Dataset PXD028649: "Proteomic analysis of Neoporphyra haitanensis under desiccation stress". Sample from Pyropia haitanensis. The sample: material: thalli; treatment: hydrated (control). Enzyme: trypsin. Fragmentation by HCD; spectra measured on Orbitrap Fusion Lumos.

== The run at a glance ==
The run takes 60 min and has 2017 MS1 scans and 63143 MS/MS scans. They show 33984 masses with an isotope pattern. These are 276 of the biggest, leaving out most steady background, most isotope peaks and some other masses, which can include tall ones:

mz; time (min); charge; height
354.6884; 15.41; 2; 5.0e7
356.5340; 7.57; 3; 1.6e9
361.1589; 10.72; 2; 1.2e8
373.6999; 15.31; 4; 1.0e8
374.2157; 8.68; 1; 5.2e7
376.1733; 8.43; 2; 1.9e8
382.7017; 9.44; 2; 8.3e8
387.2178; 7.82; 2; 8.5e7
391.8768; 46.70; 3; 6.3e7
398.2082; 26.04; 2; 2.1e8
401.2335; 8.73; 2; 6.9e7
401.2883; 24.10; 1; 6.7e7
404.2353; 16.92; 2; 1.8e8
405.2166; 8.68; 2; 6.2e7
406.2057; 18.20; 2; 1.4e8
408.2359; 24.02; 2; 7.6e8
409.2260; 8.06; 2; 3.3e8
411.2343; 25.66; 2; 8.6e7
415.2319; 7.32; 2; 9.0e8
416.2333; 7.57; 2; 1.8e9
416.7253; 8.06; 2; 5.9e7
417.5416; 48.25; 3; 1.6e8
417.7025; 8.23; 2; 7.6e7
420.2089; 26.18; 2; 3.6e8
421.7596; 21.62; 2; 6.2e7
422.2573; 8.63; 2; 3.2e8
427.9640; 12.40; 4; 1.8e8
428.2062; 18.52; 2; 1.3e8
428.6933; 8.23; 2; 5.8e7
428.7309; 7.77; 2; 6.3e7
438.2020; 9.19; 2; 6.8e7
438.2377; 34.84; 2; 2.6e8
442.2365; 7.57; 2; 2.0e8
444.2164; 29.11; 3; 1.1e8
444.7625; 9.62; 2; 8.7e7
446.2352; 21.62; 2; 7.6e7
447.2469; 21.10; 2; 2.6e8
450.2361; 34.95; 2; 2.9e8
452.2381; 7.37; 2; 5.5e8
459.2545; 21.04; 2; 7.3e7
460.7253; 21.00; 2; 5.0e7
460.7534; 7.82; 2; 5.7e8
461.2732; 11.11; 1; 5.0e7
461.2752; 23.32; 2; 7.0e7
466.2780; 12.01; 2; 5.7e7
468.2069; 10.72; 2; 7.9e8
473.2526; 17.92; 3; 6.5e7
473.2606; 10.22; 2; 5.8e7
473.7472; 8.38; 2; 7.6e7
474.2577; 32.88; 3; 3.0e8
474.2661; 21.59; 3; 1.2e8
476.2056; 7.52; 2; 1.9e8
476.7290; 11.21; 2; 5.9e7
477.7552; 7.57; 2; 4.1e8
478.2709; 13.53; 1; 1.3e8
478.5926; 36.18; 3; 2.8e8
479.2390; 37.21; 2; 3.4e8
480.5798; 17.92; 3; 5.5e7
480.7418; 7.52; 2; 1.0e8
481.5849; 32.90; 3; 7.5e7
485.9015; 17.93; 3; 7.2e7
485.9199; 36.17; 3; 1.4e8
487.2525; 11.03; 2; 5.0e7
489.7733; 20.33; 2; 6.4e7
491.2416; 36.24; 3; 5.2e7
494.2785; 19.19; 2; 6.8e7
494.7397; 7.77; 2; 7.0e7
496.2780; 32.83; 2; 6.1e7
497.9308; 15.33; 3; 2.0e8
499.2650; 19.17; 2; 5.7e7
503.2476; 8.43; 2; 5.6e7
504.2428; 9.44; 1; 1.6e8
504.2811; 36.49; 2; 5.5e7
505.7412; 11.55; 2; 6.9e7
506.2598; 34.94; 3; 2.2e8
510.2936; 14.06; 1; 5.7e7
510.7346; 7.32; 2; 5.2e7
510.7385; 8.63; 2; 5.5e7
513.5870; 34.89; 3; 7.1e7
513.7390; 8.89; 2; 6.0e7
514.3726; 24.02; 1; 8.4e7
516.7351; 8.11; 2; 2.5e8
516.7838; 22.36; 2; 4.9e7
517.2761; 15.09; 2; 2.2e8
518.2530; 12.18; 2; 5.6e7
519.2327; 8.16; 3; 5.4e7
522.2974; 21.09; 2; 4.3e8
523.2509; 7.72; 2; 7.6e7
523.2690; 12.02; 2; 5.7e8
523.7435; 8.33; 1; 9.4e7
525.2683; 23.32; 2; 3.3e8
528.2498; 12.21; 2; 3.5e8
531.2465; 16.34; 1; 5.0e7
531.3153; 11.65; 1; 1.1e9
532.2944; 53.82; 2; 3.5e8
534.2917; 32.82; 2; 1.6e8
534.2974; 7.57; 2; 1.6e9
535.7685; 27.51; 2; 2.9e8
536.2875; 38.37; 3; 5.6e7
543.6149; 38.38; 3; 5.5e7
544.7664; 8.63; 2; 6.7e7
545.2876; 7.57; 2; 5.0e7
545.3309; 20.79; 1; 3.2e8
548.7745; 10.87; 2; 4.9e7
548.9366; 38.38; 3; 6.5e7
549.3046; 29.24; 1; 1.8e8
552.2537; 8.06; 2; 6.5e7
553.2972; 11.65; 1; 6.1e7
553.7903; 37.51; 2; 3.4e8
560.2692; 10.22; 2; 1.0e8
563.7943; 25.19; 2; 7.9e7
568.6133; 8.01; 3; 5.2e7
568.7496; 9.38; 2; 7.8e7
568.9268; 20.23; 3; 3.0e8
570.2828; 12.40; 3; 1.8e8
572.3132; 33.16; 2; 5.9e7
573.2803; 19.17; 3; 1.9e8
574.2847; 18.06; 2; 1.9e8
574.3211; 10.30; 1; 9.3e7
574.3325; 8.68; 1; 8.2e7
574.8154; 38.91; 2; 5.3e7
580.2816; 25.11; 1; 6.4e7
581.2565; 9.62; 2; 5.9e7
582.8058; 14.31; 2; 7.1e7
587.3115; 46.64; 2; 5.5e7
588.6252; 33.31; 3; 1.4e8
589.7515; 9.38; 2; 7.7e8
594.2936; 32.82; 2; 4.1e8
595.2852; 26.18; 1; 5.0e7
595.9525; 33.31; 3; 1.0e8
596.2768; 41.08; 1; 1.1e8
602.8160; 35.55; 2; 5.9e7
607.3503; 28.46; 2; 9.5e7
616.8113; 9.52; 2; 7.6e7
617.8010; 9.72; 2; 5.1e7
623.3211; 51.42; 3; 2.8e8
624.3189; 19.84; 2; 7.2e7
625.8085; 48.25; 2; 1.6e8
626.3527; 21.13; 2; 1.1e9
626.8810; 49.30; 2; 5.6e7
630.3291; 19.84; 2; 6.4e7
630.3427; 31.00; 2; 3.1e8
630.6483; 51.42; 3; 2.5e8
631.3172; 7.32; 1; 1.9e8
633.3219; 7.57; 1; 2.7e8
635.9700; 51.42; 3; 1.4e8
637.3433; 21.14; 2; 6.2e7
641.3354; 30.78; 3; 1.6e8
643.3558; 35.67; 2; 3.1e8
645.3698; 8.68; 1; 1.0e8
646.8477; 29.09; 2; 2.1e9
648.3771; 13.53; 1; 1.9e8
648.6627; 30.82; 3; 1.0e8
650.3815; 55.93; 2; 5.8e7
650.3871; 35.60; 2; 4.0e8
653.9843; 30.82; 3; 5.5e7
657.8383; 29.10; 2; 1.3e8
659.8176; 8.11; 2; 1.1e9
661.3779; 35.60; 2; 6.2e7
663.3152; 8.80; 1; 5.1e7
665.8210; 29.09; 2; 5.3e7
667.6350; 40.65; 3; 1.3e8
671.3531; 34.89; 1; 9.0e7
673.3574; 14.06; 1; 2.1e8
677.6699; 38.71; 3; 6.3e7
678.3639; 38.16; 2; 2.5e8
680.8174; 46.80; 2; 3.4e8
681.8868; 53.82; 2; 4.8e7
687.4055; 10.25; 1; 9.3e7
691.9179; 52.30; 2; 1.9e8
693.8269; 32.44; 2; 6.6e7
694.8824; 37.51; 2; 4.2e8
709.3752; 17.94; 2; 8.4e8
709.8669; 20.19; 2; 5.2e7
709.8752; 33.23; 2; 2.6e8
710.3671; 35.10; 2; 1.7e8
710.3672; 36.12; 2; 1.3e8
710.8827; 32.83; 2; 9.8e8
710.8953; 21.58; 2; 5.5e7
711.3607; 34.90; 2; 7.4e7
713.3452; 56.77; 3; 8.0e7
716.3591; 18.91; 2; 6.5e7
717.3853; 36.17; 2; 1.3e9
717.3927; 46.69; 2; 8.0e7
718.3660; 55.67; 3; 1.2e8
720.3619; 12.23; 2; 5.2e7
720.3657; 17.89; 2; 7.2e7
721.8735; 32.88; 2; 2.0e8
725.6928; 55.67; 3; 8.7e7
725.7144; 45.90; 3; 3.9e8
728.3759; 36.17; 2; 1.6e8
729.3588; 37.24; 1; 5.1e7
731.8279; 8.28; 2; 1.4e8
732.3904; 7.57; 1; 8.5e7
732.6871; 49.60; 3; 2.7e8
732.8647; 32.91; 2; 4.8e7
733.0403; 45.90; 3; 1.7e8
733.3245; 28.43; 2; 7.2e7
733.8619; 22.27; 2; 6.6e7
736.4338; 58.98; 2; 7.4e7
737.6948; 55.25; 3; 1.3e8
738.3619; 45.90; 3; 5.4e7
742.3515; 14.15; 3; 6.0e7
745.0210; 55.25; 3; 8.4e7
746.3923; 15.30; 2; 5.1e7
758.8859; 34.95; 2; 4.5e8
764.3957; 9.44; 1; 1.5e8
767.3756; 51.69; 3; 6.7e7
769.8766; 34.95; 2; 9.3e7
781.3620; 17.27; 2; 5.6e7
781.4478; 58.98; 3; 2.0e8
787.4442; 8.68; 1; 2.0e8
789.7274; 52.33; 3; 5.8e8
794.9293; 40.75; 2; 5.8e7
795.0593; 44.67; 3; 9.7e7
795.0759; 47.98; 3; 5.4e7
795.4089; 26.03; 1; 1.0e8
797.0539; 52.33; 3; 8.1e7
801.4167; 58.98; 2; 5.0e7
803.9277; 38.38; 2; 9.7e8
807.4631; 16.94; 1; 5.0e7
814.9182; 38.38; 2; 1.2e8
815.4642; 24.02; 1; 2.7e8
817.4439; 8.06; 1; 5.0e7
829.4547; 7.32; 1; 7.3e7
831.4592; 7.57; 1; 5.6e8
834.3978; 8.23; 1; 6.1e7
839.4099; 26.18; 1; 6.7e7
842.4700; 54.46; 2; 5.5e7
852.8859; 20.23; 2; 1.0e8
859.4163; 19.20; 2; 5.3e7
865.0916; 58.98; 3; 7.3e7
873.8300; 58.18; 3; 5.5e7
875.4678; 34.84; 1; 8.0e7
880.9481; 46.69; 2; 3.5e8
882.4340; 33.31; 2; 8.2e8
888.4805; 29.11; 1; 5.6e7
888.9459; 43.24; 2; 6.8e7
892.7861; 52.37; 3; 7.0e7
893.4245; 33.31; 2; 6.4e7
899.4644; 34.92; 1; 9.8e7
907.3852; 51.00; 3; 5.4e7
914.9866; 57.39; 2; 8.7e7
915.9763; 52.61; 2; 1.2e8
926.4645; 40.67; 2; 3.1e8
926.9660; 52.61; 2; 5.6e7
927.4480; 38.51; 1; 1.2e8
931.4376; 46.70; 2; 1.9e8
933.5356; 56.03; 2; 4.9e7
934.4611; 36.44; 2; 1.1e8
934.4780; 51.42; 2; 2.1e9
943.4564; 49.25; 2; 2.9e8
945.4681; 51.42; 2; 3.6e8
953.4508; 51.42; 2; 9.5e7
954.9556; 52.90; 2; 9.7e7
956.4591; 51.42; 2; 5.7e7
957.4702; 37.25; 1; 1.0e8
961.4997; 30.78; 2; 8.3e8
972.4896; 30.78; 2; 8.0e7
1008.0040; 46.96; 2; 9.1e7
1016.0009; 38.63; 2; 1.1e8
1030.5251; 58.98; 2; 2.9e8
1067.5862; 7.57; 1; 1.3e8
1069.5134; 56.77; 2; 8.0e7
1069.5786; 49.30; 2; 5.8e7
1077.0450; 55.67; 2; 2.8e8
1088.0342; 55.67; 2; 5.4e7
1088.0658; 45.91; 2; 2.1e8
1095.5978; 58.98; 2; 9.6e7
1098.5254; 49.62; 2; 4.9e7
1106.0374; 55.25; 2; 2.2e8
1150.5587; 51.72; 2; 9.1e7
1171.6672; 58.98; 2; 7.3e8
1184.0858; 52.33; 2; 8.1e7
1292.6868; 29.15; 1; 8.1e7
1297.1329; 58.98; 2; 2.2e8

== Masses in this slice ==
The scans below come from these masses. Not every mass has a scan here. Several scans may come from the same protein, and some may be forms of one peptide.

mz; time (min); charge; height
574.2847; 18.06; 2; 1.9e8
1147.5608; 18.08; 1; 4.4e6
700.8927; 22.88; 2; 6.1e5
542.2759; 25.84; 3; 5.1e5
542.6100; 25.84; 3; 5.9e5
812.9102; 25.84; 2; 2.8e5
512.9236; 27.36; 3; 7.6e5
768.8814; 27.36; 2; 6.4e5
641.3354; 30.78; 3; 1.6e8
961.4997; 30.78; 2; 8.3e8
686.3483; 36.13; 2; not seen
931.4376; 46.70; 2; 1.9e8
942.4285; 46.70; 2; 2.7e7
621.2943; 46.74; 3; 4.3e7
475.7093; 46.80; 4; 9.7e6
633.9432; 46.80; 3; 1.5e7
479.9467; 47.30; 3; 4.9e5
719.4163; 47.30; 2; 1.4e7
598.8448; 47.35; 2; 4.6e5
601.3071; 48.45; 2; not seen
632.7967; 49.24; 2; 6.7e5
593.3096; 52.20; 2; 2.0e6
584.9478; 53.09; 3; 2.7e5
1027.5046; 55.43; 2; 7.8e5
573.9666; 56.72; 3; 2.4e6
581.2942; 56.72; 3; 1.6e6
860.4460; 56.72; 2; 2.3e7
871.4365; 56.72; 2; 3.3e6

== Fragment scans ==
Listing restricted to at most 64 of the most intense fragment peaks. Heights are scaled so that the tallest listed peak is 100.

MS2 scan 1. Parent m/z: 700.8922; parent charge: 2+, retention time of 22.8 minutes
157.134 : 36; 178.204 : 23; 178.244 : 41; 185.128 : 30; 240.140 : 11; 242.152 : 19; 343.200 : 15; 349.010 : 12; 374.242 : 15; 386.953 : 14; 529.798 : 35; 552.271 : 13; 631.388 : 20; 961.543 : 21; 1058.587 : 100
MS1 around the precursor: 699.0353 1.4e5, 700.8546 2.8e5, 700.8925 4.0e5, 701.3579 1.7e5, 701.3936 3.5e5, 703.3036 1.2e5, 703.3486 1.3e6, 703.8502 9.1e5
Peak labels: 374.24 (y3 +VQK), 631.39 (y6 +SVA), 961.54 (y10), 1058.59 (y11 +P), 529.80 (y11^2+), 185.13 (b2 +AL), 242.15 (b3 +G), 343.20 (b4 +T), 157.13 (a2)
Best hit: ALGTPGSSVSVAVQK
Match confidence: high, 90%

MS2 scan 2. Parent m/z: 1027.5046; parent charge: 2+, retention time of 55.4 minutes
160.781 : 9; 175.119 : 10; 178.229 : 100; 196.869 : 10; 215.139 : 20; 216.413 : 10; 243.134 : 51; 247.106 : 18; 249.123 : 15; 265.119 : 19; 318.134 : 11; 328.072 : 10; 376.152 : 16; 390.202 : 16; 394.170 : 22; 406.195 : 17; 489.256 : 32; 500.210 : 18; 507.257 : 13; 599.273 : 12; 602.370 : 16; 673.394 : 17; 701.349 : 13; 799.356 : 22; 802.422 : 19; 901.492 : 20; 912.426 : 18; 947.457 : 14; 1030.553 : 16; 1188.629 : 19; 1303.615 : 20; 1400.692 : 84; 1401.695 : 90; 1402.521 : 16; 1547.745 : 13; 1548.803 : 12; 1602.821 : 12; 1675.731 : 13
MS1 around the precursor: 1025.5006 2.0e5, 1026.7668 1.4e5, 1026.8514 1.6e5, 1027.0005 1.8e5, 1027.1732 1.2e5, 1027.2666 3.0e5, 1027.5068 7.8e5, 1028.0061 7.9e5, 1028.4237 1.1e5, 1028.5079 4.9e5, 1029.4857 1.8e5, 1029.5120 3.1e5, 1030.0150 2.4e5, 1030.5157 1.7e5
Peak labels: 390.20 (y3 +NEK), 673.39 (y6 +ALV), 802.42 (y7 +E), 901.49 (y8 +V), 1030.55 (y9 +E), 1188.63 (y11 +SA), 1303.62 (y12 +D), 1400.69 (y13 +P), 1547.75 (y14 +F), 243.13 (b2 +IE), 406.20 (b3 +Y), 507.26 (y9-17^2+), 215.14 (a2), 1401.70 (y13 isotope)
Best hit: IEYTFPDSAEVEALVNEK
Match confidence: very high, 99%

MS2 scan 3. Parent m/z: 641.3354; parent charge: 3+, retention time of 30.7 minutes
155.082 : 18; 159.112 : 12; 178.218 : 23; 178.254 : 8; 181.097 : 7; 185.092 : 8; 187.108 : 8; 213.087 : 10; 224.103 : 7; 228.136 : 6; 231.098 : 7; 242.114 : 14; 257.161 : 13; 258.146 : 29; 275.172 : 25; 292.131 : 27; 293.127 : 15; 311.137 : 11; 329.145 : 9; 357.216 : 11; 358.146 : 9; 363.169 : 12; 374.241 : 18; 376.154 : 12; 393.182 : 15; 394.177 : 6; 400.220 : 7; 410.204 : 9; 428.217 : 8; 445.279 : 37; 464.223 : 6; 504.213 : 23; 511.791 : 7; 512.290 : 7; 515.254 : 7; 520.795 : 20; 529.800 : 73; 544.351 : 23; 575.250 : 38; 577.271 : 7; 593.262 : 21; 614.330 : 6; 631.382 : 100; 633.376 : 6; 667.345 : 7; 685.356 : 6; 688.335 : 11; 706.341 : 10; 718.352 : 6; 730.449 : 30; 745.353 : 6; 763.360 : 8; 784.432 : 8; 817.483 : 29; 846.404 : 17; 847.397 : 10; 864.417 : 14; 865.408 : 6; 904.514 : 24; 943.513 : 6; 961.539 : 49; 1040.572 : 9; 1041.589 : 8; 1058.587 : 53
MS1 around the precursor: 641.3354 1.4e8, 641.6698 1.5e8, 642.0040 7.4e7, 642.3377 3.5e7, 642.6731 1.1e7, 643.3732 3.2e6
Relative to scan 1, this peptide measures about 521.21 Da heavier. Shared peaks include that scan's y3, y6, y10, y11 and y11^2+. Shifted by that mass: that scan's b2 to 706.34 (b6 here), b3 to 763.36 (b7 here), b4 to 864.42 (b8 here).
Peak labels: 275.17 (y2 +QK), 374.24 (y3 +V), 445.28 (y4 +A), 544.35 (y5 +V), 631.38 (y6 +S), 730.45 (y7 +V), 817.48 (y8 +S), 904.51 (y9 +S), 961.54 (y10 +G), 1058.59 (y11 +P), 529.80 (y11^2+), 231.10 (b2 +ET), 593.26 (b5 +YQA), 706.34 (b6 +L), 763.36 (b7 +G), 864.42 (b8 +T), 257.16 (y2-18), 258.15 (y2-17), 357.22 (y3-17), 943.51 (y10-18), 1040.57 (y11-18), 520.80 (y11-18^2+), 213.09 (b2-18), 376.15 (b3-18), 504.21 (b4-18), 575.25 (b5-18), 688.34 (b6-18), 745.35 (b7-18), 846.40 (b8-18), 847.40 (b8-17), 155.08 (internal-PG), 159.11 (internal-SV-28), 187.11 (internal-SV), 224.10 (internal-PGS-18), 228.14 (internal-VQ), 242.11 (internal-PGS), 292.13 (internal-YQ), 329.15 (internal-PGSS), 363.17 (internal-YQA), 428.22 (internal-PGSSV)
Best hit: ETYQALGTPGSSVSVAVQK
Match confidence: very high, 99%

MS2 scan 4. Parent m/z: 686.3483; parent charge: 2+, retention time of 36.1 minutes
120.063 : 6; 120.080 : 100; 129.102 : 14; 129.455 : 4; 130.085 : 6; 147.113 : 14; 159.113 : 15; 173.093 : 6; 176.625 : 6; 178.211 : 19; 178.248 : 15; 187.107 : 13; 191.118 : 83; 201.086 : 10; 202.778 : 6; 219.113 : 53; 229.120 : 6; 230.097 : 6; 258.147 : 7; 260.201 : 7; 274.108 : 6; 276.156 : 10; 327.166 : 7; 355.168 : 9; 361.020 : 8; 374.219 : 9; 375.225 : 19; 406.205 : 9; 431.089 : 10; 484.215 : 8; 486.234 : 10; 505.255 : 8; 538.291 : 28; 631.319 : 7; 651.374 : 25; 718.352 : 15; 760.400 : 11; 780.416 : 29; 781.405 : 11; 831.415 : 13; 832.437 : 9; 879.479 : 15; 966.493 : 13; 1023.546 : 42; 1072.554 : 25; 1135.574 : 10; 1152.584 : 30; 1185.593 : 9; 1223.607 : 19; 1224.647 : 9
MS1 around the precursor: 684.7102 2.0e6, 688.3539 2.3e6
Peak labels: 147.11 (y1 +K), 276.16 (y2 +E), 375.23 (y3 +V), 538.29 (y4 +Y), 651.37 (y5 +L), 780.42 (y6 +E), 879.48 (y7 +V), 1023.55 (y9 +GS), 1152.58 (y10 +E), 1223.61 (y11 +A), 219.11 (b2 +FA), 129.10 (y1-18), 130.09 (y1-17), 258.15 (y2-18), 191.12 (a2), 159.11 (internal-SV-28), 173.09 (internal-AE-28), 187.11 (internal-SV), 201.09 (internal-AE), 229.12 (internal-VE), 120.08 (immonium F)
Best hit: FAEGSVELYVEK as its M+1 isotope
Match confidence: very high, 99%

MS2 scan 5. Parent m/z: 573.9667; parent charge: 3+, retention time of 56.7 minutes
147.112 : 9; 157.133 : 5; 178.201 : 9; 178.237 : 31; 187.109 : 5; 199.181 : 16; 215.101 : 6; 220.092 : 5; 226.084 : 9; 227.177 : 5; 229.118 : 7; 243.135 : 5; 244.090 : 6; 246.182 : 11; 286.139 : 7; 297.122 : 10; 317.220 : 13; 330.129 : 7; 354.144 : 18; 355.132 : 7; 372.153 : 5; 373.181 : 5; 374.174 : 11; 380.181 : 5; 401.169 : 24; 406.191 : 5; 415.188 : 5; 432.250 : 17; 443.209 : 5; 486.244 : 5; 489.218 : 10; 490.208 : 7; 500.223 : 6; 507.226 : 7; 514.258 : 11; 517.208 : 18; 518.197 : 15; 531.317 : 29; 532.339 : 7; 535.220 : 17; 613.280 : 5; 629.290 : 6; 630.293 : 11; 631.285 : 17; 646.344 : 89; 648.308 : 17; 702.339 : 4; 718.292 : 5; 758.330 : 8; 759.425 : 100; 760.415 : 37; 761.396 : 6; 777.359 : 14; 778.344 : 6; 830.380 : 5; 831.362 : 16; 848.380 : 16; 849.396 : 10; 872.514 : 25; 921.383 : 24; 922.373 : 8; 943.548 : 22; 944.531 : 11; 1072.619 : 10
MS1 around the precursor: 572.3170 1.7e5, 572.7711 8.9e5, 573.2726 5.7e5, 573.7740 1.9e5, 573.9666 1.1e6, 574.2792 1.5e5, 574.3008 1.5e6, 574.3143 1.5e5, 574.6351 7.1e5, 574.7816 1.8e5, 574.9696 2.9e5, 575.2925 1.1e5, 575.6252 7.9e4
Peak labels: 147.11 (y1 +K), 246.18 (y2 +V), 317.22 (y3 +A), 432.25 (y4 +D), 531.32 (y5 +V), 646.34 (y6 +D), 759.43 (y7 +L), 872.51 (y8 +L), 943.55 (y9 +A), 244.09 (b2 +EN), 372.15 (b4 +AG), 535.22 (b5 +Y), 648.31 (b6 +I), 777.36 (b7 +E), 848.38 (b8 +A), 226.08 (b2-18), 297.12 (b3-18), 354.14 (b4-18), 355.13 (b4-17), 517.21 (b5-18), 518.20 (b5-17), 630.29 (b6-18), 631.29 (b6-17), 830.38 (b8-18), 831.36 (b8-17), 507.23 (a5), 199.18 (internal-LL-28), 227.18 (internal-LL), 229.12 (internal-LD), 243.14 (internal-IE), 286.14 (internal-VDA), 330.13 (internal-DVD), 401.17 (internal-DVDA)
Best hit: ENAGYIEALLDVDAVK
Match confidence: very high, 99%

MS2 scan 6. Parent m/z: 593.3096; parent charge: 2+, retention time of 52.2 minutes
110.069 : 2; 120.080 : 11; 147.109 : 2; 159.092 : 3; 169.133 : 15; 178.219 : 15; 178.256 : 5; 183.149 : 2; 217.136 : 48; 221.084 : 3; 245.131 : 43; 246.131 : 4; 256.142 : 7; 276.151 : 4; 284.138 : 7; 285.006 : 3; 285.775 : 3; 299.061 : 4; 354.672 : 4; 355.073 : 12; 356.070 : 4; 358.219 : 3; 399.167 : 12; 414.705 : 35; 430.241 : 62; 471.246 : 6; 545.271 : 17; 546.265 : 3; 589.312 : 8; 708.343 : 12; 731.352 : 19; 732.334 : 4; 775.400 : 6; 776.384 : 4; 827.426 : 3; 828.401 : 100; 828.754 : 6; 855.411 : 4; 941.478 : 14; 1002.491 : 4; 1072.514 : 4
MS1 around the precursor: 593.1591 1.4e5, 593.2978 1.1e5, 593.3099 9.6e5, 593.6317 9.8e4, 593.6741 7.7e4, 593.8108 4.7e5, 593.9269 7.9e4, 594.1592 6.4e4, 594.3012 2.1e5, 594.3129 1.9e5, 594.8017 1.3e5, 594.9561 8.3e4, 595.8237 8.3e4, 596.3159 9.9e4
Peak labels: 430.24 (y4), 545.27 (y5 +D), 731.35 (y6 +W), 828.40 (y7 +P), 414.71 (y7^2+), 941.48 (y8 +L), 471.25 (y8^2+), 1072.51 (y9 +M), 245.13 (b2 +IM), 358.22 (b3 +L), 217.14 (a2), 284.14 (internal-PW), 399.17 (internal-PWD), 159.09 (immonium W)
Best hit: IMLPWDPTGR
Match confidence: very high, 99%

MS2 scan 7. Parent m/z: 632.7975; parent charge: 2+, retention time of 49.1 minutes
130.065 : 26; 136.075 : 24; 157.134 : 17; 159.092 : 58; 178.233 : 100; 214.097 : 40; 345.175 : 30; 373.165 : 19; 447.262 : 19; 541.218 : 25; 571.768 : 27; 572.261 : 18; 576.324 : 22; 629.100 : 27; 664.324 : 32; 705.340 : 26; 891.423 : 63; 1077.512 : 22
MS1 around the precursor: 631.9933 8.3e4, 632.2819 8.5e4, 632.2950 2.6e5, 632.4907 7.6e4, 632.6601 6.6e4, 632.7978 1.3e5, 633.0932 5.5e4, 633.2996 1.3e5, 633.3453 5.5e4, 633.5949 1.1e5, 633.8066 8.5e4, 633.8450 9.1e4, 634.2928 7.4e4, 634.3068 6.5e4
Peak labels: 447.26 (y4), 705.34 (y6 +EE), 891.42 (y7 +W), 1077.51 (y8 +W), 373.17 (b2 +WW), 345.18 (a2), 159.09 (immonium W)
Best hit: WWWEEATQK as its M+1 isotope
Match confidence: very high, 99%

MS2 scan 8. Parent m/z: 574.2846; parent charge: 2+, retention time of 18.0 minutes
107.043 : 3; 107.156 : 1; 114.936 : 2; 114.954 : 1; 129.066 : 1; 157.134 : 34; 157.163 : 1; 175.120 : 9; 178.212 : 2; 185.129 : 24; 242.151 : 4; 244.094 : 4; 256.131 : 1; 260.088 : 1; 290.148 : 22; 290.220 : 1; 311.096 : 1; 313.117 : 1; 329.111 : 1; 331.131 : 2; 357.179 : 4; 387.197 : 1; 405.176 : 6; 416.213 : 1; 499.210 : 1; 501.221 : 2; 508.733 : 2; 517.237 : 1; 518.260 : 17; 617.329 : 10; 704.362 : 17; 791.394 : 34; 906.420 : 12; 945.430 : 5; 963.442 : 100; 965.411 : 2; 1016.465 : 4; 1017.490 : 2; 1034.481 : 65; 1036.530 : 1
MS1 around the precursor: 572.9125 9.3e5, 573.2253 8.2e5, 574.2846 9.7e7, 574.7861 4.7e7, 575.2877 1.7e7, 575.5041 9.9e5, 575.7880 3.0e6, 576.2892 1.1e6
Peak labels: 175.12 (y1 +R), 290.15 (y2 +D), 405.18 (y3 +D), 518.26 (y4 +L), 617.33 (y5 +V), 704.36 (y6 +S), 791.39 (y7 +S), 906.42 (y8 +D), 963.44 (y9 +G), 1034.48 (y10 +A), 185.13 (b2 +IA), 242.15 (b3 +G), 357.18 (b4 +D), 387.20 (y7-18^2+), 945.43 (y9-18), 1016.47 (y10-18), 157.13 (a2), 129.07 (internal-AG), 244.09 (internal-AGD), 260.09 (internal-GDS)
Best hit: IAGDSSVLDDR
Match confidence: very high, 99%

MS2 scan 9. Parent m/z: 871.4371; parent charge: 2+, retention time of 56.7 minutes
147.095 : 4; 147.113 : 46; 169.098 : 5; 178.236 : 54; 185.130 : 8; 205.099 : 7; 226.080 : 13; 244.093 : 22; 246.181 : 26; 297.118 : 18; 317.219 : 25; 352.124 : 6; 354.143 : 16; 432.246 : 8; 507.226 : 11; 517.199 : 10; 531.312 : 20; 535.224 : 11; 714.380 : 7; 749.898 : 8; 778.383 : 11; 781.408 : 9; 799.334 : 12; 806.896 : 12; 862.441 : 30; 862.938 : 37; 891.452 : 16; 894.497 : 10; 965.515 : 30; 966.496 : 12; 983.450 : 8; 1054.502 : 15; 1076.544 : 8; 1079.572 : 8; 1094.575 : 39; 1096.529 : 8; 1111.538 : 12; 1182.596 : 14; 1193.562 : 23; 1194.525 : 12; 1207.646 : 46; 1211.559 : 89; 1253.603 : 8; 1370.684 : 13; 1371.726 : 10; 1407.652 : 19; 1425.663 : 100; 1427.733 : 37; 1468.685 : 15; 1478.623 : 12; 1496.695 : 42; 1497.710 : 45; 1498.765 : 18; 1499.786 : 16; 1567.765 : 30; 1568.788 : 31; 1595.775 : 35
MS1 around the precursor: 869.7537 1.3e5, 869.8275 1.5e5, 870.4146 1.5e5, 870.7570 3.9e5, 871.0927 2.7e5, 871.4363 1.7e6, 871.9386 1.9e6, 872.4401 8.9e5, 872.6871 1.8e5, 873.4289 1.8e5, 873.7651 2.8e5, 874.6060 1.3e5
Relative to scan 5, this peptide measures about 21.98 Da heavier. The peaks in common include that scan's b2, b5, y1, y2, y3, y4 and y5. Moved by the same mass: that scan's y7 to 781.41, y8 to 894.50, y9 to 965.52.
Peak labels: 147.11 (y1 +K), 246.18 (y2 +V), 317.22 (y3 +A), 432.25 (y4 +D), 531.31 (y5 +V), 781.41 (y7 +LD[+21.9819]), 894.50 (y8 +L), 965.52 (y9 +A), 1094.58 (y10 +E), 1207.65 (y11 +I), 1427.73 (y13 +GY), 714.38 (y13^2+), 1498.77 (y14 +A), 749.90 (y14^2+), 244.09 (b2 +EN), 535.22 (b5 +AGY), 1211.56 (b11), 1425.66 (b13 +VD), 1496.70 (b14 +A), 1595.78 (b15 +V), 1076.54 (y10-18), 226.08 (b2-18), 297.12 (b3-18), 354.14 (b4-18), 517.20 (b5-18), 1193.56 (b11-18), 1194.53 (b11-17), 1407.65 (b13-18), 1567.77 (a15), 862.44 (precursor-18^2+), 862.94 (precursor-17^2+), 185.13 (internal-AL), 1497.71 (b14 isotope)
Best hit: ENAGYIEALLDVDAVK, carrying a sodium ion in place of a proton (+21.982 Da) at an undetermined site
Match confidence: high, 90%

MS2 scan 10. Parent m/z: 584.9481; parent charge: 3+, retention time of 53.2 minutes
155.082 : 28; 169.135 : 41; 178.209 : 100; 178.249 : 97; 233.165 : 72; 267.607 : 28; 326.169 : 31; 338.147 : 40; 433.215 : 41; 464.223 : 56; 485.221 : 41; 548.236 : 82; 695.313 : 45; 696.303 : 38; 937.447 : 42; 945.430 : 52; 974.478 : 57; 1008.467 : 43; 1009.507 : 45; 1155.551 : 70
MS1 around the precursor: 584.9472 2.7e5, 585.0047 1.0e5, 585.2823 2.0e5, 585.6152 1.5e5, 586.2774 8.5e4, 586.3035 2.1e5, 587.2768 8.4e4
Peak labels: 433.22 (y3 +EER), 548.24 (y4 +D), 695.31 (y5 +F), 937.45 (y7 +EL), 1008.47 (y8 +A), 1155.55 (y9 +F), 945.43 (b8), 464.22 (b8-18^2+), 233.17 (a2), 338.15 (internal-AEH), 485.22 (internal-FAEH)
Best hit: LFAEHFAELFDEER
Match confidence: high, 90%

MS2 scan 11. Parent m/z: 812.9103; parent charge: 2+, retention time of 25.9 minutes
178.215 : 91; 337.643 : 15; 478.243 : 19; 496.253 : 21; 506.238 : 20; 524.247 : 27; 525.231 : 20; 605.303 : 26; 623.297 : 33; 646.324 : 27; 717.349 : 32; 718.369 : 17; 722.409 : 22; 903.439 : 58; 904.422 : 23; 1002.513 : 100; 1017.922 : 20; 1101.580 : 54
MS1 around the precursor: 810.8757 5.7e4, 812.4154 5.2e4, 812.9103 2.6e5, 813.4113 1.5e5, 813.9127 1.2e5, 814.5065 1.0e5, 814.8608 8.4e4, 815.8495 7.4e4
Peak labels: 646.32 (y6), 717.35 (y7 +A), 903.44 (y8 +W), 1002.51 (y9 +V), 1101.58 (y10 +V), 524.25 (b5), 506.24 (b5-18), 605.30 (b6-18), 496.25 (a5)
Best hit: EGVTHVVWAPSTGER
Match confidence: high, 90%

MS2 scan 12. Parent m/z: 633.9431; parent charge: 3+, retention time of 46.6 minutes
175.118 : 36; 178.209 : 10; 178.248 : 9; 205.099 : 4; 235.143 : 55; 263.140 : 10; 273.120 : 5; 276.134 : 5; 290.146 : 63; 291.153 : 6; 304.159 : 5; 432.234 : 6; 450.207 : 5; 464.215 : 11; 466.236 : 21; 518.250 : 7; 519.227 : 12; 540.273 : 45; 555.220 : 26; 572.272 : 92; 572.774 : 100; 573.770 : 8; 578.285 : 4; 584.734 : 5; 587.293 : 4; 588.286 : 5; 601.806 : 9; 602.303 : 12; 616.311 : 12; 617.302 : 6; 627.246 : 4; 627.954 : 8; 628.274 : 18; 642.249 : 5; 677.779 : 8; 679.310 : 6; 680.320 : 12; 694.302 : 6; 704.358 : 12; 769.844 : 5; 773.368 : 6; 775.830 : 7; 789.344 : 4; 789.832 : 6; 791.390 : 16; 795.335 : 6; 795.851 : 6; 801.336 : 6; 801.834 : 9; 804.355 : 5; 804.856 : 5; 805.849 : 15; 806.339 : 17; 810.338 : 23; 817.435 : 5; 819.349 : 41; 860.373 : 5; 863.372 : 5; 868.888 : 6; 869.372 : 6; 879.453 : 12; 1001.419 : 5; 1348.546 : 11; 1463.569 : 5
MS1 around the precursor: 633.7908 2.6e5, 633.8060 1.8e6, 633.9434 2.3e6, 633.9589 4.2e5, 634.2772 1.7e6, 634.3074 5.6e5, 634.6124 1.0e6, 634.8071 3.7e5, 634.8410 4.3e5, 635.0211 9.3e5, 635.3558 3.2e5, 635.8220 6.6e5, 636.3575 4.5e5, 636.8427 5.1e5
Against scan 8, this peptide measures about 752.25 Da heavier. Shared peaks include that scan's y1, y2, y4, y6 and y7.
Peak labels: 175.12 (y1 +R), 290.15 (y2 +D), 518.25 (y4 +LD), 704.36 (y6 +SV), 791.39 (y7 +S), 694.30 (y13^2+), 775.83 (y14^2+ +Y), 819.35 (y15^2+ +S), 868.89 (y16^2+ +V), 263.14 (b2 +YV), 273.12 (y2-17), 773.37 (y7-18), 584.73 (y11-17^2+), 810.34 (y15-18^2+), 860.37 (y16-17^2+), 235.14 (a2), 628.27 (precursor-17^3+)
Best hit: YVSYAMIAGDSSVLDDR, carrying a calcium ion in place of two protons (+37.947 Da) at an undetermined site
Match confidence: high, 90%

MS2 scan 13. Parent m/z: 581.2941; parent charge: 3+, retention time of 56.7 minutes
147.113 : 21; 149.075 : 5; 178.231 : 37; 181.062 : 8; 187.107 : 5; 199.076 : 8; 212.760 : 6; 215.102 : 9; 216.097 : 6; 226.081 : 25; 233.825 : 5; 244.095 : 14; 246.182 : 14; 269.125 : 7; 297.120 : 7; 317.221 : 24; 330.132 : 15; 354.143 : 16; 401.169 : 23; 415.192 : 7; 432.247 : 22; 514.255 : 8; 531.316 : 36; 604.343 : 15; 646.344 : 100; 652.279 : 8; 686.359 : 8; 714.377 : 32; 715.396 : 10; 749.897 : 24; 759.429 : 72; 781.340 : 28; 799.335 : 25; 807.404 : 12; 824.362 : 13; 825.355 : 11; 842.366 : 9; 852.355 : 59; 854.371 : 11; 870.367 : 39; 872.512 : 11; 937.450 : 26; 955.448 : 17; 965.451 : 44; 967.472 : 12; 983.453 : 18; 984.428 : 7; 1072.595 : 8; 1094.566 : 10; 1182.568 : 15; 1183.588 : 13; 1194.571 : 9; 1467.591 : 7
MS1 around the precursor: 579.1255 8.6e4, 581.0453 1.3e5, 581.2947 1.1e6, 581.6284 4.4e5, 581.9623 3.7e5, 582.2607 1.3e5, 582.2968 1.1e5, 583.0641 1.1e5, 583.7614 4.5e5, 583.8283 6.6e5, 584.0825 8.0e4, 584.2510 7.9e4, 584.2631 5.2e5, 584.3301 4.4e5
The same neutral mass as scan 9, in a different charge state and at about the same time. A modification may sit on another residue here, which would move the fragments between the two sites. Shared peaks include scan 9's y1, y2, y3, y4, y5, y10, y13^2+ and y14^2+.
Peak labels: 147.11 (y1 +K), 246.18 (y2 +V), 317.22 (y3 +A), 432.25 (y4 +D), 531.32 (y5 +V), 646.34 (y6 +D), 759.43 (y7 +L), 872.51 (y8 +L), 1094.57 (y10 +E[+21.9819]A), 604.34 (y11^2+ +I), 714.38 (y13^2+ +GY), 749.90 (y14^2+ +A), 244.10 (b2 +EN), 799.34 (b7), 870.37 (b8 +A), 983.45 (b9 +L), 226.08 (b2-18), 297.12 (b3-18), 354.14 (b4-18), 852.36 (b8-18), 965.45 (b9-18), 216.10 (a2), 842.37 (a8), 187.11 (internal-DV-28), 215.10 (internal-DV), 330.13 (internal-DVD), 401.17 (internal-DVDA)
Best hit: ENAGYIEALLDVDAVK and a sodium ion in place of a proton (+21.982 Da), position not fixed by the fragments
Match confidence: high, 90%

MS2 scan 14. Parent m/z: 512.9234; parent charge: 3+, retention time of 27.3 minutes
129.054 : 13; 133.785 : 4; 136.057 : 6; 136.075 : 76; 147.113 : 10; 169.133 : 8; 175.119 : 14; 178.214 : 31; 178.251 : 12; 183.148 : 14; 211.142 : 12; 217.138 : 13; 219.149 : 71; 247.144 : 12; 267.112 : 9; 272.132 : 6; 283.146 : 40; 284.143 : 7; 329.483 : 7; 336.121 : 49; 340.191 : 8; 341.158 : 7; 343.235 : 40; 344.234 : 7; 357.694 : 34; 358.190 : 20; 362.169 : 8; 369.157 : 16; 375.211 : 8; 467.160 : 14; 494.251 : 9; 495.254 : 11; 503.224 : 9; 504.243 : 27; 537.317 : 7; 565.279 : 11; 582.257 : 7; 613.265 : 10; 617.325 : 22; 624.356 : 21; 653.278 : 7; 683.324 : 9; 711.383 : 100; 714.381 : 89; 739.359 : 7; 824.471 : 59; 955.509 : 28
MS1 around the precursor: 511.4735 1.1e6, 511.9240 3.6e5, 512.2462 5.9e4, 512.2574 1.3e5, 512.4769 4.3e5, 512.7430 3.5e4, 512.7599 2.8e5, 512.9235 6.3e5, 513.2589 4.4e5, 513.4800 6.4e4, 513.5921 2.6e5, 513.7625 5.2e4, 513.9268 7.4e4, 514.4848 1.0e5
Peak labels: 147.11 (y1 +K), 343.24 (y3 +PV), 537.32 (y5 +GH), 624.36 (y6 +S), 711.38 (y7 +S), 824.47 (y8 +I), 955.51 (y9 +M), 247.14 (b2 +FV), 362.17 (b3 +D), 582.26 (b5 +GY), 219.15 (a2), 336.12 (internal-DGY), 467.16 (internal-DGYM), 136.08 (immonium Y)
Best hit: FVDGYMISSGHPVK
Match confidence: very high, 99%

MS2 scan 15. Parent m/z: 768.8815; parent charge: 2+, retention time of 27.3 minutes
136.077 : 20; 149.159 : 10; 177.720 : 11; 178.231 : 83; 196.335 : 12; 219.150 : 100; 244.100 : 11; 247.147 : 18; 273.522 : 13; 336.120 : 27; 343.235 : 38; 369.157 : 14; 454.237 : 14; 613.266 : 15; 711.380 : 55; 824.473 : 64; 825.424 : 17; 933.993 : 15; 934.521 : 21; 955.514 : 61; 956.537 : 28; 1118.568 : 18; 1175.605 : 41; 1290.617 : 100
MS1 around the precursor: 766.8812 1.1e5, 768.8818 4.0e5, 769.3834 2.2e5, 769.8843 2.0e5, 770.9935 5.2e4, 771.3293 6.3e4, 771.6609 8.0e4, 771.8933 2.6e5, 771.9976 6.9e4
The same neutral mass as scan 14, in a different charge state and at about the same time. Shared peaks include that scan's b2, y3, y7, y8 and y9.
Peak labels: 343.24 (y3 +PVK), 711.38 (y7), 824.47 (y8 +I), 955.51 (y9 +M), 1118.57 (y10 +Y), 1175.61 (y11 +G), 1290.62 (y12 +D), 247.15 (b2 +FV), 219.15 (a2), 336.12 (internal-DGY), 369.16 (internal-SSGH), 136.08 (immonium Y)
Best hit: FVDGYMISSGHPVK
Match confidence: very high, 99%

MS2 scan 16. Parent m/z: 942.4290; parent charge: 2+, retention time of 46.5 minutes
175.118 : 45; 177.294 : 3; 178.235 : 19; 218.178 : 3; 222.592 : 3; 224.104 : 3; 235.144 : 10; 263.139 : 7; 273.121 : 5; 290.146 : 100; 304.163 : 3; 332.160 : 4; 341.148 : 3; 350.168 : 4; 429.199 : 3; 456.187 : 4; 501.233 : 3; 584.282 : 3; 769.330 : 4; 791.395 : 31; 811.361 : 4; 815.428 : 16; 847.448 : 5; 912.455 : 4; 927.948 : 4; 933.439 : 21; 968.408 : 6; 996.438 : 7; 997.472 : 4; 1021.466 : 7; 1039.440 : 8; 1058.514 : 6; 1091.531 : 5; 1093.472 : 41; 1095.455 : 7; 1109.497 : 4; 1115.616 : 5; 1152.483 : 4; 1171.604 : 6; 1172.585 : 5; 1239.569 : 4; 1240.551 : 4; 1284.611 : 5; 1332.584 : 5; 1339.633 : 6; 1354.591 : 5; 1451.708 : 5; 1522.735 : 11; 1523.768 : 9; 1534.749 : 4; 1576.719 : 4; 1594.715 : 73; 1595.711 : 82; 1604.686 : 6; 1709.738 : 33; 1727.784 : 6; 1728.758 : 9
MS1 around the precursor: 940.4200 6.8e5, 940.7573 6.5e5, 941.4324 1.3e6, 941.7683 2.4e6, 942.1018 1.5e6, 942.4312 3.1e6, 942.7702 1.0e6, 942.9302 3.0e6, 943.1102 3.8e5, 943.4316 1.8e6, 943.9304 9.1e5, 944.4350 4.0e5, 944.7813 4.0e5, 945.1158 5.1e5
Peak labels: 175.12 (y1 +R), 290.15 (y2 +D), 791.40 (y7), 811.36 (y15^2+), 263.14 (b2 +YV), 350.17 (b3 +S), 584.28 (b5 +YA), 1093.47 (b10), 1594.72 (b15), 1709.74 (b16 +D), 273.12 (y2-17), 501.23 (y4-17), 456.19 (y8-17^2+), 968.41 (y9-17), 1039.44 (y10-17), 1354.59 (y13-17), 1604.69 (y15-17), 332.16 (b3-18), 1576.72 (b15-18), 235.14 (a2), 933.44 (precursor-18^2+), 1595.71 (b15 isotope)
Best hit: YVSYAMIAGDSSVLDDR, carrying a sodium ion in place of a proton (+21.982 Da) at an undetermined site
Match confidence: very low, 30%

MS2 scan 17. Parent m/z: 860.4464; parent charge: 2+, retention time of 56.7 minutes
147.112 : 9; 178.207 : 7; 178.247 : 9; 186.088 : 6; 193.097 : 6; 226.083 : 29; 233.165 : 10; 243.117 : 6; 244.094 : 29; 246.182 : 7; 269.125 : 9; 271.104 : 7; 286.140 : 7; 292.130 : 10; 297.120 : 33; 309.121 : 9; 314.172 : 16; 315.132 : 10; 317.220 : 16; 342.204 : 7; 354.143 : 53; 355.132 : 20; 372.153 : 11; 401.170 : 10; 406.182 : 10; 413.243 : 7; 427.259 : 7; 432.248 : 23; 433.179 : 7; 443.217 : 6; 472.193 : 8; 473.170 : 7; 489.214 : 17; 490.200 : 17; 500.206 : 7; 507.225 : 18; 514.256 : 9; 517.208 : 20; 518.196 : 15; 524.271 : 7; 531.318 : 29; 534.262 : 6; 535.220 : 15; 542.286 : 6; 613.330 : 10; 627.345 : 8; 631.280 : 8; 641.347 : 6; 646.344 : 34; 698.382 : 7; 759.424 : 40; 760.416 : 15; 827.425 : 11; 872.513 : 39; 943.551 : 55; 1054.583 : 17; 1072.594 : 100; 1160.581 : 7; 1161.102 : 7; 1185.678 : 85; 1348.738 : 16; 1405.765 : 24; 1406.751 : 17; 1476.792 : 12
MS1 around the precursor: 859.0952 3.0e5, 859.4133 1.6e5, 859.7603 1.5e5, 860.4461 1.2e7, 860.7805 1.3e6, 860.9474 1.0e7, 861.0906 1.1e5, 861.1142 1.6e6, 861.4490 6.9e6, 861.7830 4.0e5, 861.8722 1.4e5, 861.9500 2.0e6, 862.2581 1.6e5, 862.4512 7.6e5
The same neutral mass as scan 5, at another charge and at about the same time. Recurring here: scan 5's y2, y3, y4, y5, y6, y7, y8 and y9.
Peak labels: 147.11 (y1 +K), 246.18 (y2 +V), 317.22 (y3 +A), 432.25 (y4 +D), 531.32 (y5 +V), 646.34 (y6 +D), 759.42 (y7 +L), 872.51 (y8 +L), 943.55 (y9 +A), 1072.59 (y10 +E), 1185.68 (y11 +I), 1348.74 (y12 +Y), 1405.77 (y13 +G), 1476.79 (y14 +A), 244.09 (b2 +EN), 315.13 (b3 +A), 372.15 (b4 +G), 535.22 (b5 +Y), 1054.58 (y10-18), 226.08 (b2-18), 297.12 (b3-18), 354.14 (b4-18), 517.21 (b5-18), 518.20 (b5-17), 631.28 (b6-17), 507.23 (a5), 186.09 (internal-NA), 286.14 (internal-VDA), 292.13 (internal-AGY), 314.17 (internal-IEA), 342.20 (internal-LLD), 401.17 (internal-DVDA), 413.24 (internal-ALLD), 427.26 (internal-IEAL), 443.22 (internal-LDVD)
Best hit: ENAGYIEALLDVDAVK
Match confidence: very high, 99%

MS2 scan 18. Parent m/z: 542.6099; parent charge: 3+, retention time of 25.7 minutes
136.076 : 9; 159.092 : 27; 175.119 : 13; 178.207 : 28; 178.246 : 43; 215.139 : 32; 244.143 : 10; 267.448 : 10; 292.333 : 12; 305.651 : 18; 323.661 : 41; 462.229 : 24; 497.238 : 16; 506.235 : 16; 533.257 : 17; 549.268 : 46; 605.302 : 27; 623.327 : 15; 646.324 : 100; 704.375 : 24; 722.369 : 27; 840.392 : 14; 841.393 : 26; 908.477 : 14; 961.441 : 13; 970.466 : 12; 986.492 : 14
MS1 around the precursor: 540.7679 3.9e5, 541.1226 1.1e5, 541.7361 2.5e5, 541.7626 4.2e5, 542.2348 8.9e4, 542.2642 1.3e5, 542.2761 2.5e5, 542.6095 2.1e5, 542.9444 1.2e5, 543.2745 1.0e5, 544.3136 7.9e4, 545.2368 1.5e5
Peak labels: 175.12 (y1 +R), 462.23 (y4 +TGE), 549.27 (y5 +S), 646.32 (y6 +P), 323.66 (y6^2+), 623.33 (b6), 722.37 (b7 +V), 908.48 (b8 +W), 506.24 (b5-18), 605.30 (b6-18), 704.38 (b7-18), 159.09 (immonium W)
Best hit: EGVTHVVWAPSTGER as its M+1 isotope
Match confidence: very high, 99%

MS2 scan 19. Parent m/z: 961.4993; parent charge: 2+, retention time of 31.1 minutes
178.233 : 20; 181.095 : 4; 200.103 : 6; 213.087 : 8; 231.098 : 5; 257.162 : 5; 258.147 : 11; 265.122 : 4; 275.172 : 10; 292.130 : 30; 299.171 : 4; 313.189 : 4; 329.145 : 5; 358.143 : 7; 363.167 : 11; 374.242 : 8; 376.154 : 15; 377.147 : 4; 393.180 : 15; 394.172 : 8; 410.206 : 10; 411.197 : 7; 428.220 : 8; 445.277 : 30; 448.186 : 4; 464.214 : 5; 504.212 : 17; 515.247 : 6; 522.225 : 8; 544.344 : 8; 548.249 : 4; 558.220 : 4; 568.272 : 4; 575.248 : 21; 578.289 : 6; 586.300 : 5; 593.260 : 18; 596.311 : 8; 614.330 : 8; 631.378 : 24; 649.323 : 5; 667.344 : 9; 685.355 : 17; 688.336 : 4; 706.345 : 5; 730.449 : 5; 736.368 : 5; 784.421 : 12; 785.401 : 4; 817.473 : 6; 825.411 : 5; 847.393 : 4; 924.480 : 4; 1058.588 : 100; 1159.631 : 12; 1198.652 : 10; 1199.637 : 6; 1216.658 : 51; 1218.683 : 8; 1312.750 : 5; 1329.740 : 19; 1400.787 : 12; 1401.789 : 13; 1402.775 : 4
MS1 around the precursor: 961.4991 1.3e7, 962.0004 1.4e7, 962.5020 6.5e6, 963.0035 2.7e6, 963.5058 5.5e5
Same neutral mass as scan 3, in a different charge state and at about the same time. The peaks in common include that scan's y2, y3, y4, y5, y6, y7, y8 and y11.
Peak labels: 275.17 (y2 +QK), 374.24 (y3 +V), 445.28 (y4 +A), 544.34 (y5 +V), 631.38 (y6 +S), 730.45 (y7 +V), 817.47 (y8 +S), 1058.59 (y11 +PGS), 1159.63 (y12 +T), 1216.66 (y13 +G), 1329.74 (y14 +L), 1400.79 (y15 +A), 231.10 (b2 +ET), 522.23 (b4 +YQ), 593.26 (b5 +A), 706.35 (b6 +L), 257.16 (y2-18), 258.15 (y2-17), 1198.65 (y13-18), 1199.64 (y13-17), 213.09 (b2-18), 376.15 (b3-18), 504.21 (b4-18), 575.25 (b5-18), 688.34 (b6-18), 847.39 (b8-17), 200.10 (internal-QA), 265.12 (internal-TY), 292.13 (internal-YQ), 299.17 (internal-AVQ), 313.19 (internal-QAL), 329.15 (internal-PGSS), 363.17 (internal-YQA), 393.18 (internal-TYQ), 464.21 (internal-TYQA), 515.25 (internal-PGSSVS), 1401.79 (y15 isotope)
Best hit: ETYQALGTPGSSVSVAVQK
Match confidence: very high, 99%

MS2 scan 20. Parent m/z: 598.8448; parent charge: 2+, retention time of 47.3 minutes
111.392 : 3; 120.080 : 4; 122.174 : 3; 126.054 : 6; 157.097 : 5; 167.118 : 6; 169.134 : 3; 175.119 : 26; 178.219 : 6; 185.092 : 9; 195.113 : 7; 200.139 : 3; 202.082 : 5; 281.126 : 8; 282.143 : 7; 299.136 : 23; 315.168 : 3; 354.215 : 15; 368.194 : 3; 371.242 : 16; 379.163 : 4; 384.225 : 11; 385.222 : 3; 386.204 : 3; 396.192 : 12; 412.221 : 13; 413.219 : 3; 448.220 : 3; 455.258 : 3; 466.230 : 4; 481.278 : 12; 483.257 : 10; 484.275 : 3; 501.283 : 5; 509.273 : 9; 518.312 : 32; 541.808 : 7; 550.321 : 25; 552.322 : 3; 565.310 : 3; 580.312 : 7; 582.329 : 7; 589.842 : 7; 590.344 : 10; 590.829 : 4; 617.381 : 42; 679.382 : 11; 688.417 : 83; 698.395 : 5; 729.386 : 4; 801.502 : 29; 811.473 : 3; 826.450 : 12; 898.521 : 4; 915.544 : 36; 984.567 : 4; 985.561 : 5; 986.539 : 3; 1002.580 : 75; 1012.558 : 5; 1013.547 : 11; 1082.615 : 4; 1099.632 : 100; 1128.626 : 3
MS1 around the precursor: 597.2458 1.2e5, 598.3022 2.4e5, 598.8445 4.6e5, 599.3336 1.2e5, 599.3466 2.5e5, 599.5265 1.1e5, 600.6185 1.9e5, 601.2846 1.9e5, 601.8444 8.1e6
Peak labels: 175.12 (y1 +R), 371.24 (y3 +PV), 518.31 (y4 +F), 617.38 (y5 +V), 688.42 (y6 +A), 801.50 (y7 +L), 915.54 (y8 +N), 1002.58 (y9 +S), 1099.63 (y10 +P), 550.32 (y10^2+), 195.11 (b2 +PP), 282.14 (b3 +S), 396.19 (b4 +N), 509.27 (b5 +L), 580.31 (b6 +A), 679.38 (b7 +V), 826.45 (b8 +F), 354.22 (y3-17), 501.28 (y4-17), 898.52 (y8-17), 984.57 (y9-18), 985.56 (y9-17), 1082.62 (y10-17), 541.81 (y10-17^2+), 379.16 (b4-17), 167.12 (a2), 368.19 (a4), 481.28 (a5), 589.84 (precursor-18^2+), 157.10 (internal-PS-28), 185.09 (internal-PS), 202.08 (internal-SN), 281.13 (internal-PSN-18), 299.14 (internal-PSN), 315.17 (internal-SNL), 386.20 (internal-SNLA), 412.22 (internal-PSNL), 483.26 (internal-PSNLA), 582.33 (internal-PSNLAV), 120.08 (immonium F), 590.34 (precursor-18^2+ isotope)
Best hit: PPSNLAVFPVR
Match confidence: very high, 99%

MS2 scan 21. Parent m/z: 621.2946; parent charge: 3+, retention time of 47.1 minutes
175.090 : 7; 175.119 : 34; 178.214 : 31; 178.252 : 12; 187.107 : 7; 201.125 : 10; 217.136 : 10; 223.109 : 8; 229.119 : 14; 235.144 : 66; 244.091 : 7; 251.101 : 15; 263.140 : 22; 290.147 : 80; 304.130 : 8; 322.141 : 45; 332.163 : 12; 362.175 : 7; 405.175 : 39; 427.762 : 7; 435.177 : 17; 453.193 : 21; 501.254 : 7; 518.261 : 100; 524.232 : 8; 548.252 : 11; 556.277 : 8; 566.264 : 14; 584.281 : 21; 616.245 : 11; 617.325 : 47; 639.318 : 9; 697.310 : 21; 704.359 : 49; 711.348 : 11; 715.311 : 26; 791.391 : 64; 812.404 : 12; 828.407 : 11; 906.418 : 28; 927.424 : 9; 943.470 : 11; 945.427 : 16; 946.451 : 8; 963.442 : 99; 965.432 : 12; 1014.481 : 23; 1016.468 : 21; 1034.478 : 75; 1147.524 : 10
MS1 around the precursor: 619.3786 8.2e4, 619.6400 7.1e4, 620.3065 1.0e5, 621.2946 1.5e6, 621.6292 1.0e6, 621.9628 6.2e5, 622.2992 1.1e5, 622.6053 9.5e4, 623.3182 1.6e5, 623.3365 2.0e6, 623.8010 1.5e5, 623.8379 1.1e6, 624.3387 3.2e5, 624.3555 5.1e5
Against scan 12, this peptide measures about 37.95 Da lighter. The peaks in common include scan 12's b2, y1, y2, y4, y6 and y7.
Peak labels: 175.12 (y1 +R), 290.15 (y2 +D), 405.18 (y3 +D), 518.26 (y4 +L), 617.33 (y5 +V), 704.36 (y6 +S), 791.39 (y7 +S), 906.42 (y8 +D), 963.44 (y9 +G), 1034.48 (y10 +A), 263.14 (b2 +YV), 715.31 (b6), 828.41 (b7 +I), 945.43 (y9-18), 1016.47 (y10-18), 332.16 (b3-18), 566.26 (b5-18), 697.31 (b6-18), 235.14 (a2), 187.11 (internal-VS), 201.13 (internal-LD-28), 229.12 (internal-LD), 244.09 (internal-AGD), 304.13 (internal-SYA-18), 322.14 (internal-SYA)
Best hit: YVSYAMIAGDSSVLDDR
Match confidence: very high, 99%

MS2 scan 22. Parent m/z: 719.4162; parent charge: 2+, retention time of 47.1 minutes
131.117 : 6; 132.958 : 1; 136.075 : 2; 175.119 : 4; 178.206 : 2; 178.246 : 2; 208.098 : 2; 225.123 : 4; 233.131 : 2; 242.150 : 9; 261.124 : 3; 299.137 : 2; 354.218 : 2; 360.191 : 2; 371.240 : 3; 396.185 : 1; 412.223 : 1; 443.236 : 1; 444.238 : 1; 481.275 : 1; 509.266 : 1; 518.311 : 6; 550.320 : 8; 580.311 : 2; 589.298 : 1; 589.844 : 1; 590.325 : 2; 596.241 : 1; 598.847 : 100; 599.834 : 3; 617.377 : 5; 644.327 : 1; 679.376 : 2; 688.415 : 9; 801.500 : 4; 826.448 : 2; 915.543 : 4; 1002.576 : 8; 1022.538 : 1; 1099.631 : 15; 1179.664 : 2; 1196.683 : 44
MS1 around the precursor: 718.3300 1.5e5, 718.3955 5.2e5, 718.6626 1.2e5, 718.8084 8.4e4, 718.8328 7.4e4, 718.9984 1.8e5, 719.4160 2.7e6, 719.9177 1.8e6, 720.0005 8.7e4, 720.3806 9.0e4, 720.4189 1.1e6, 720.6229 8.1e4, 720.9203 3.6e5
Compared with scan 20, this peptide measures about 241.14 Da heavier. The peaks in common include scan 20's y4, y5, y6, y7, y8, y9, y10 and y10^2+.
Peak labels: 175.12 (y1 +R), 371.24 (y3 +PV), 518.31 (y4 +F), 617.38 (y5 +V), 688.42 (y6 +A), 801.50 (y7 +L), 915.54 (y8 +N), 1002.58 (y9 +S), 1099.63 (y10 +P), 550.32 (y10^2+), 1196.68 (y11 +P), 598.85 (y11^2+), 242.15 (b2 +LQ), 354.22 (y3-17), 1179.66 (y11-17), 589.84 (y11-18^2+), 590.33 (y11-17^2+), 225.12 (b2-17), 299.14 (internal-PSN), 412.22 (internal-PSNL), 580.31 (internal-PPSNLA)
Best hit: LQPPSNLAVFPVR
Match confidence: very high, 99%

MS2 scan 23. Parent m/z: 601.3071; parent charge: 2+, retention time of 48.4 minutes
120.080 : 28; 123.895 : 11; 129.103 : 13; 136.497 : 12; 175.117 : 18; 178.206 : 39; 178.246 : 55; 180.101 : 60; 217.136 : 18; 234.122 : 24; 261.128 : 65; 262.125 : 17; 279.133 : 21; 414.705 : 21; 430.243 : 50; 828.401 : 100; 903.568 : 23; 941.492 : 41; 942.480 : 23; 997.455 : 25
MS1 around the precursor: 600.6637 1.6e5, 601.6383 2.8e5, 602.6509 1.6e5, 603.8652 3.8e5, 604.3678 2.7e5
Against scan 6, this peptide measures about 15.99 Da heavier. Shared peaks include that scan's y4, y7, y7^2+ and y8. Moved by the same mass: scan 6's b2 to 261.13.
Peak labels: 175.12 (y1 +R), 430.24 (y4 +PTG), 828.40 (y7 +PWD), 414.71 (y7^2+), 941.49 (y8 +L), 261.13 (b2 +IM[+15.9949])
Best hit: IM[+15.9949]LPWDPTGR
Match confidence: high, 90%

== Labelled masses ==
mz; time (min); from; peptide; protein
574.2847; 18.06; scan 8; IAGDSSVLDDR; cpcB
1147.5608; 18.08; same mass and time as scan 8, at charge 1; IAGDSSVLDDR; cpcB
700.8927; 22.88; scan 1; ALGTPGSSVSVAVQK; cpcB
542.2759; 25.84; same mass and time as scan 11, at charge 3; EGVTHVVWAPSTGER; Uncharacterized protein (A0ACC3BJG2)
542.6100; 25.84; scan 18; EGVTHVVWAPSTGER as its M+1 isotope; Uncharacterized protein (A0ACC3BJG2)
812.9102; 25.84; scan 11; EGVTHVVWAPSTGER; Uncharacterized protein (A0ACC3BJG2)
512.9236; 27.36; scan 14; FVDGYMISSGHPVK; Uncharacterized protein (A0ACC3CH18)
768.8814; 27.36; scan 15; FVDGYMISSGHPVK; Uncharacterized protein (A0ACC3CH18)
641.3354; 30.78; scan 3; ETYQALGTPGSSVSVAVQK; cpcB
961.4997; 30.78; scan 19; ETYQALGTPGSSVSVAVQK; cpcB
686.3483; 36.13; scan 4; FAEGSVELYVEK as its M+1 isotope; Uncharacterized protein (A0ACC3CH18)
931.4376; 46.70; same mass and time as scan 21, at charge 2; YVSYAMIAGDSSVLDDR; cpcB
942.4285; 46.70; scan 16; YVSYAMIAGDSSVLDDR, carrying a sodium ion in place of a proton (+21.982 Da) at an undetermined site (only a guess); cpcB, if the peptide is right
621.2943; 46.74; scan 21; YVSYAMIAGDSSVLDDR; cpcB
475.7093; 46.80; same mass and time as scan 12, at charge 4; YVSYAMIAGDSSVLDDR plus a calcium ion in place of two protons (+37.947 Da), site not determined; cpcB
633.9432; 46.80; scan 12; YVSYAMIAGDSSVLDDR and a calcium ion in place of two protons (+37.947 Da), position not fixed by the fragments; cpcB
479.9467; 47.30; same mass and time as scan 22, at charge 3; LQPPSNLAVFPVR; Uncharacterized protein (A0ACC3BXP8)
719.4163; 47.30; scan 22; LQPPSNLAVFPVR; Uncharacterized protein (A0ACC3BXP8)
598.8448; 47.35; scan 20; PPSNLAVFPVR; Uncharacterized protein (A0ACC3BXP8)
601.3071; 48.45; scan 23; IM[+15.9949]LPWDPTGR; Uncharacterized protein (A0ACC3CH18)
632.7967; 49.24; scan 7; WWWEEATQK as its M+1 isotope; Uncharacterized protein (A0ACC3CB16)
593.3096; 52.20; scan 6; IMLPWDPTGR; Uncharacterized protein (A0ACC3CH18)
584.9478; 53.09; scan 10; LFAEHFAELFDEER; Uncharacterized protein (A0ACC3BLU0)
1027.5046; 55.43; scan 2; IEYTFPDSAEVEALVNEK; Uncharacterized protein (A0ACC3CB16)
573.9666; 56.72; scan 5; ENAGYIEALLDVDAVK; Uncharacterized protein (A0ACC3BXP8)
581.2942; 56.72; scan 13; ENAGYIEALLDVDAVK + a sodium ion in place of a proton (+21.982 Da) (site open); Uncharacterized protein (A0ACC3BXP8)
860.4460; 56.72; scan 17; ENAGYIEALLDVDAVK; Uncharacterized protein (A0ACC3BXP8)
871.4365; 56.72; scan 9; ENAGYIEALLDVDAVK + a sodium ion in place of a proton (+21.982 Da) (site open); Uncharacterized protein (A0ACC3BXP8)

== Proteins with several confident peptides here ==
- Scans 1, 3, 8, 12, 19 and 21: 4 peptides of C-phycocyanin beta chain (cpcB, Q1XDB0, Pyropia yezoensis). These scans cover residues 92-108 and 115-133 of its 172 residues. Scan 16 may belong here too.
- Scans 2 and 7: 2 peptides of Uncharacterized protein (I4F81_009653, A0ACC3CB16, Pyropia yezoensis). These scans cover residues 995-1012 and 1133-1141 of its 1267 residues.
- Scans 4, 6, 14, 15 and 23: 3 peptides of Uncharacterized protein (I4F81_011872, A0ACC3CH18, Pyropia yezoensis). These scans cover residues 80-91, 153-166 and 189-198 of its 235 residues.
- Scans 5, 9, 13, 17, 20 and 22: 3 peptides of Uncharacterized protein (I4F81_005240, A0ACC3BXP8, Pyropia yezoensis). These scans cover residues 148-176 of its 199 residues.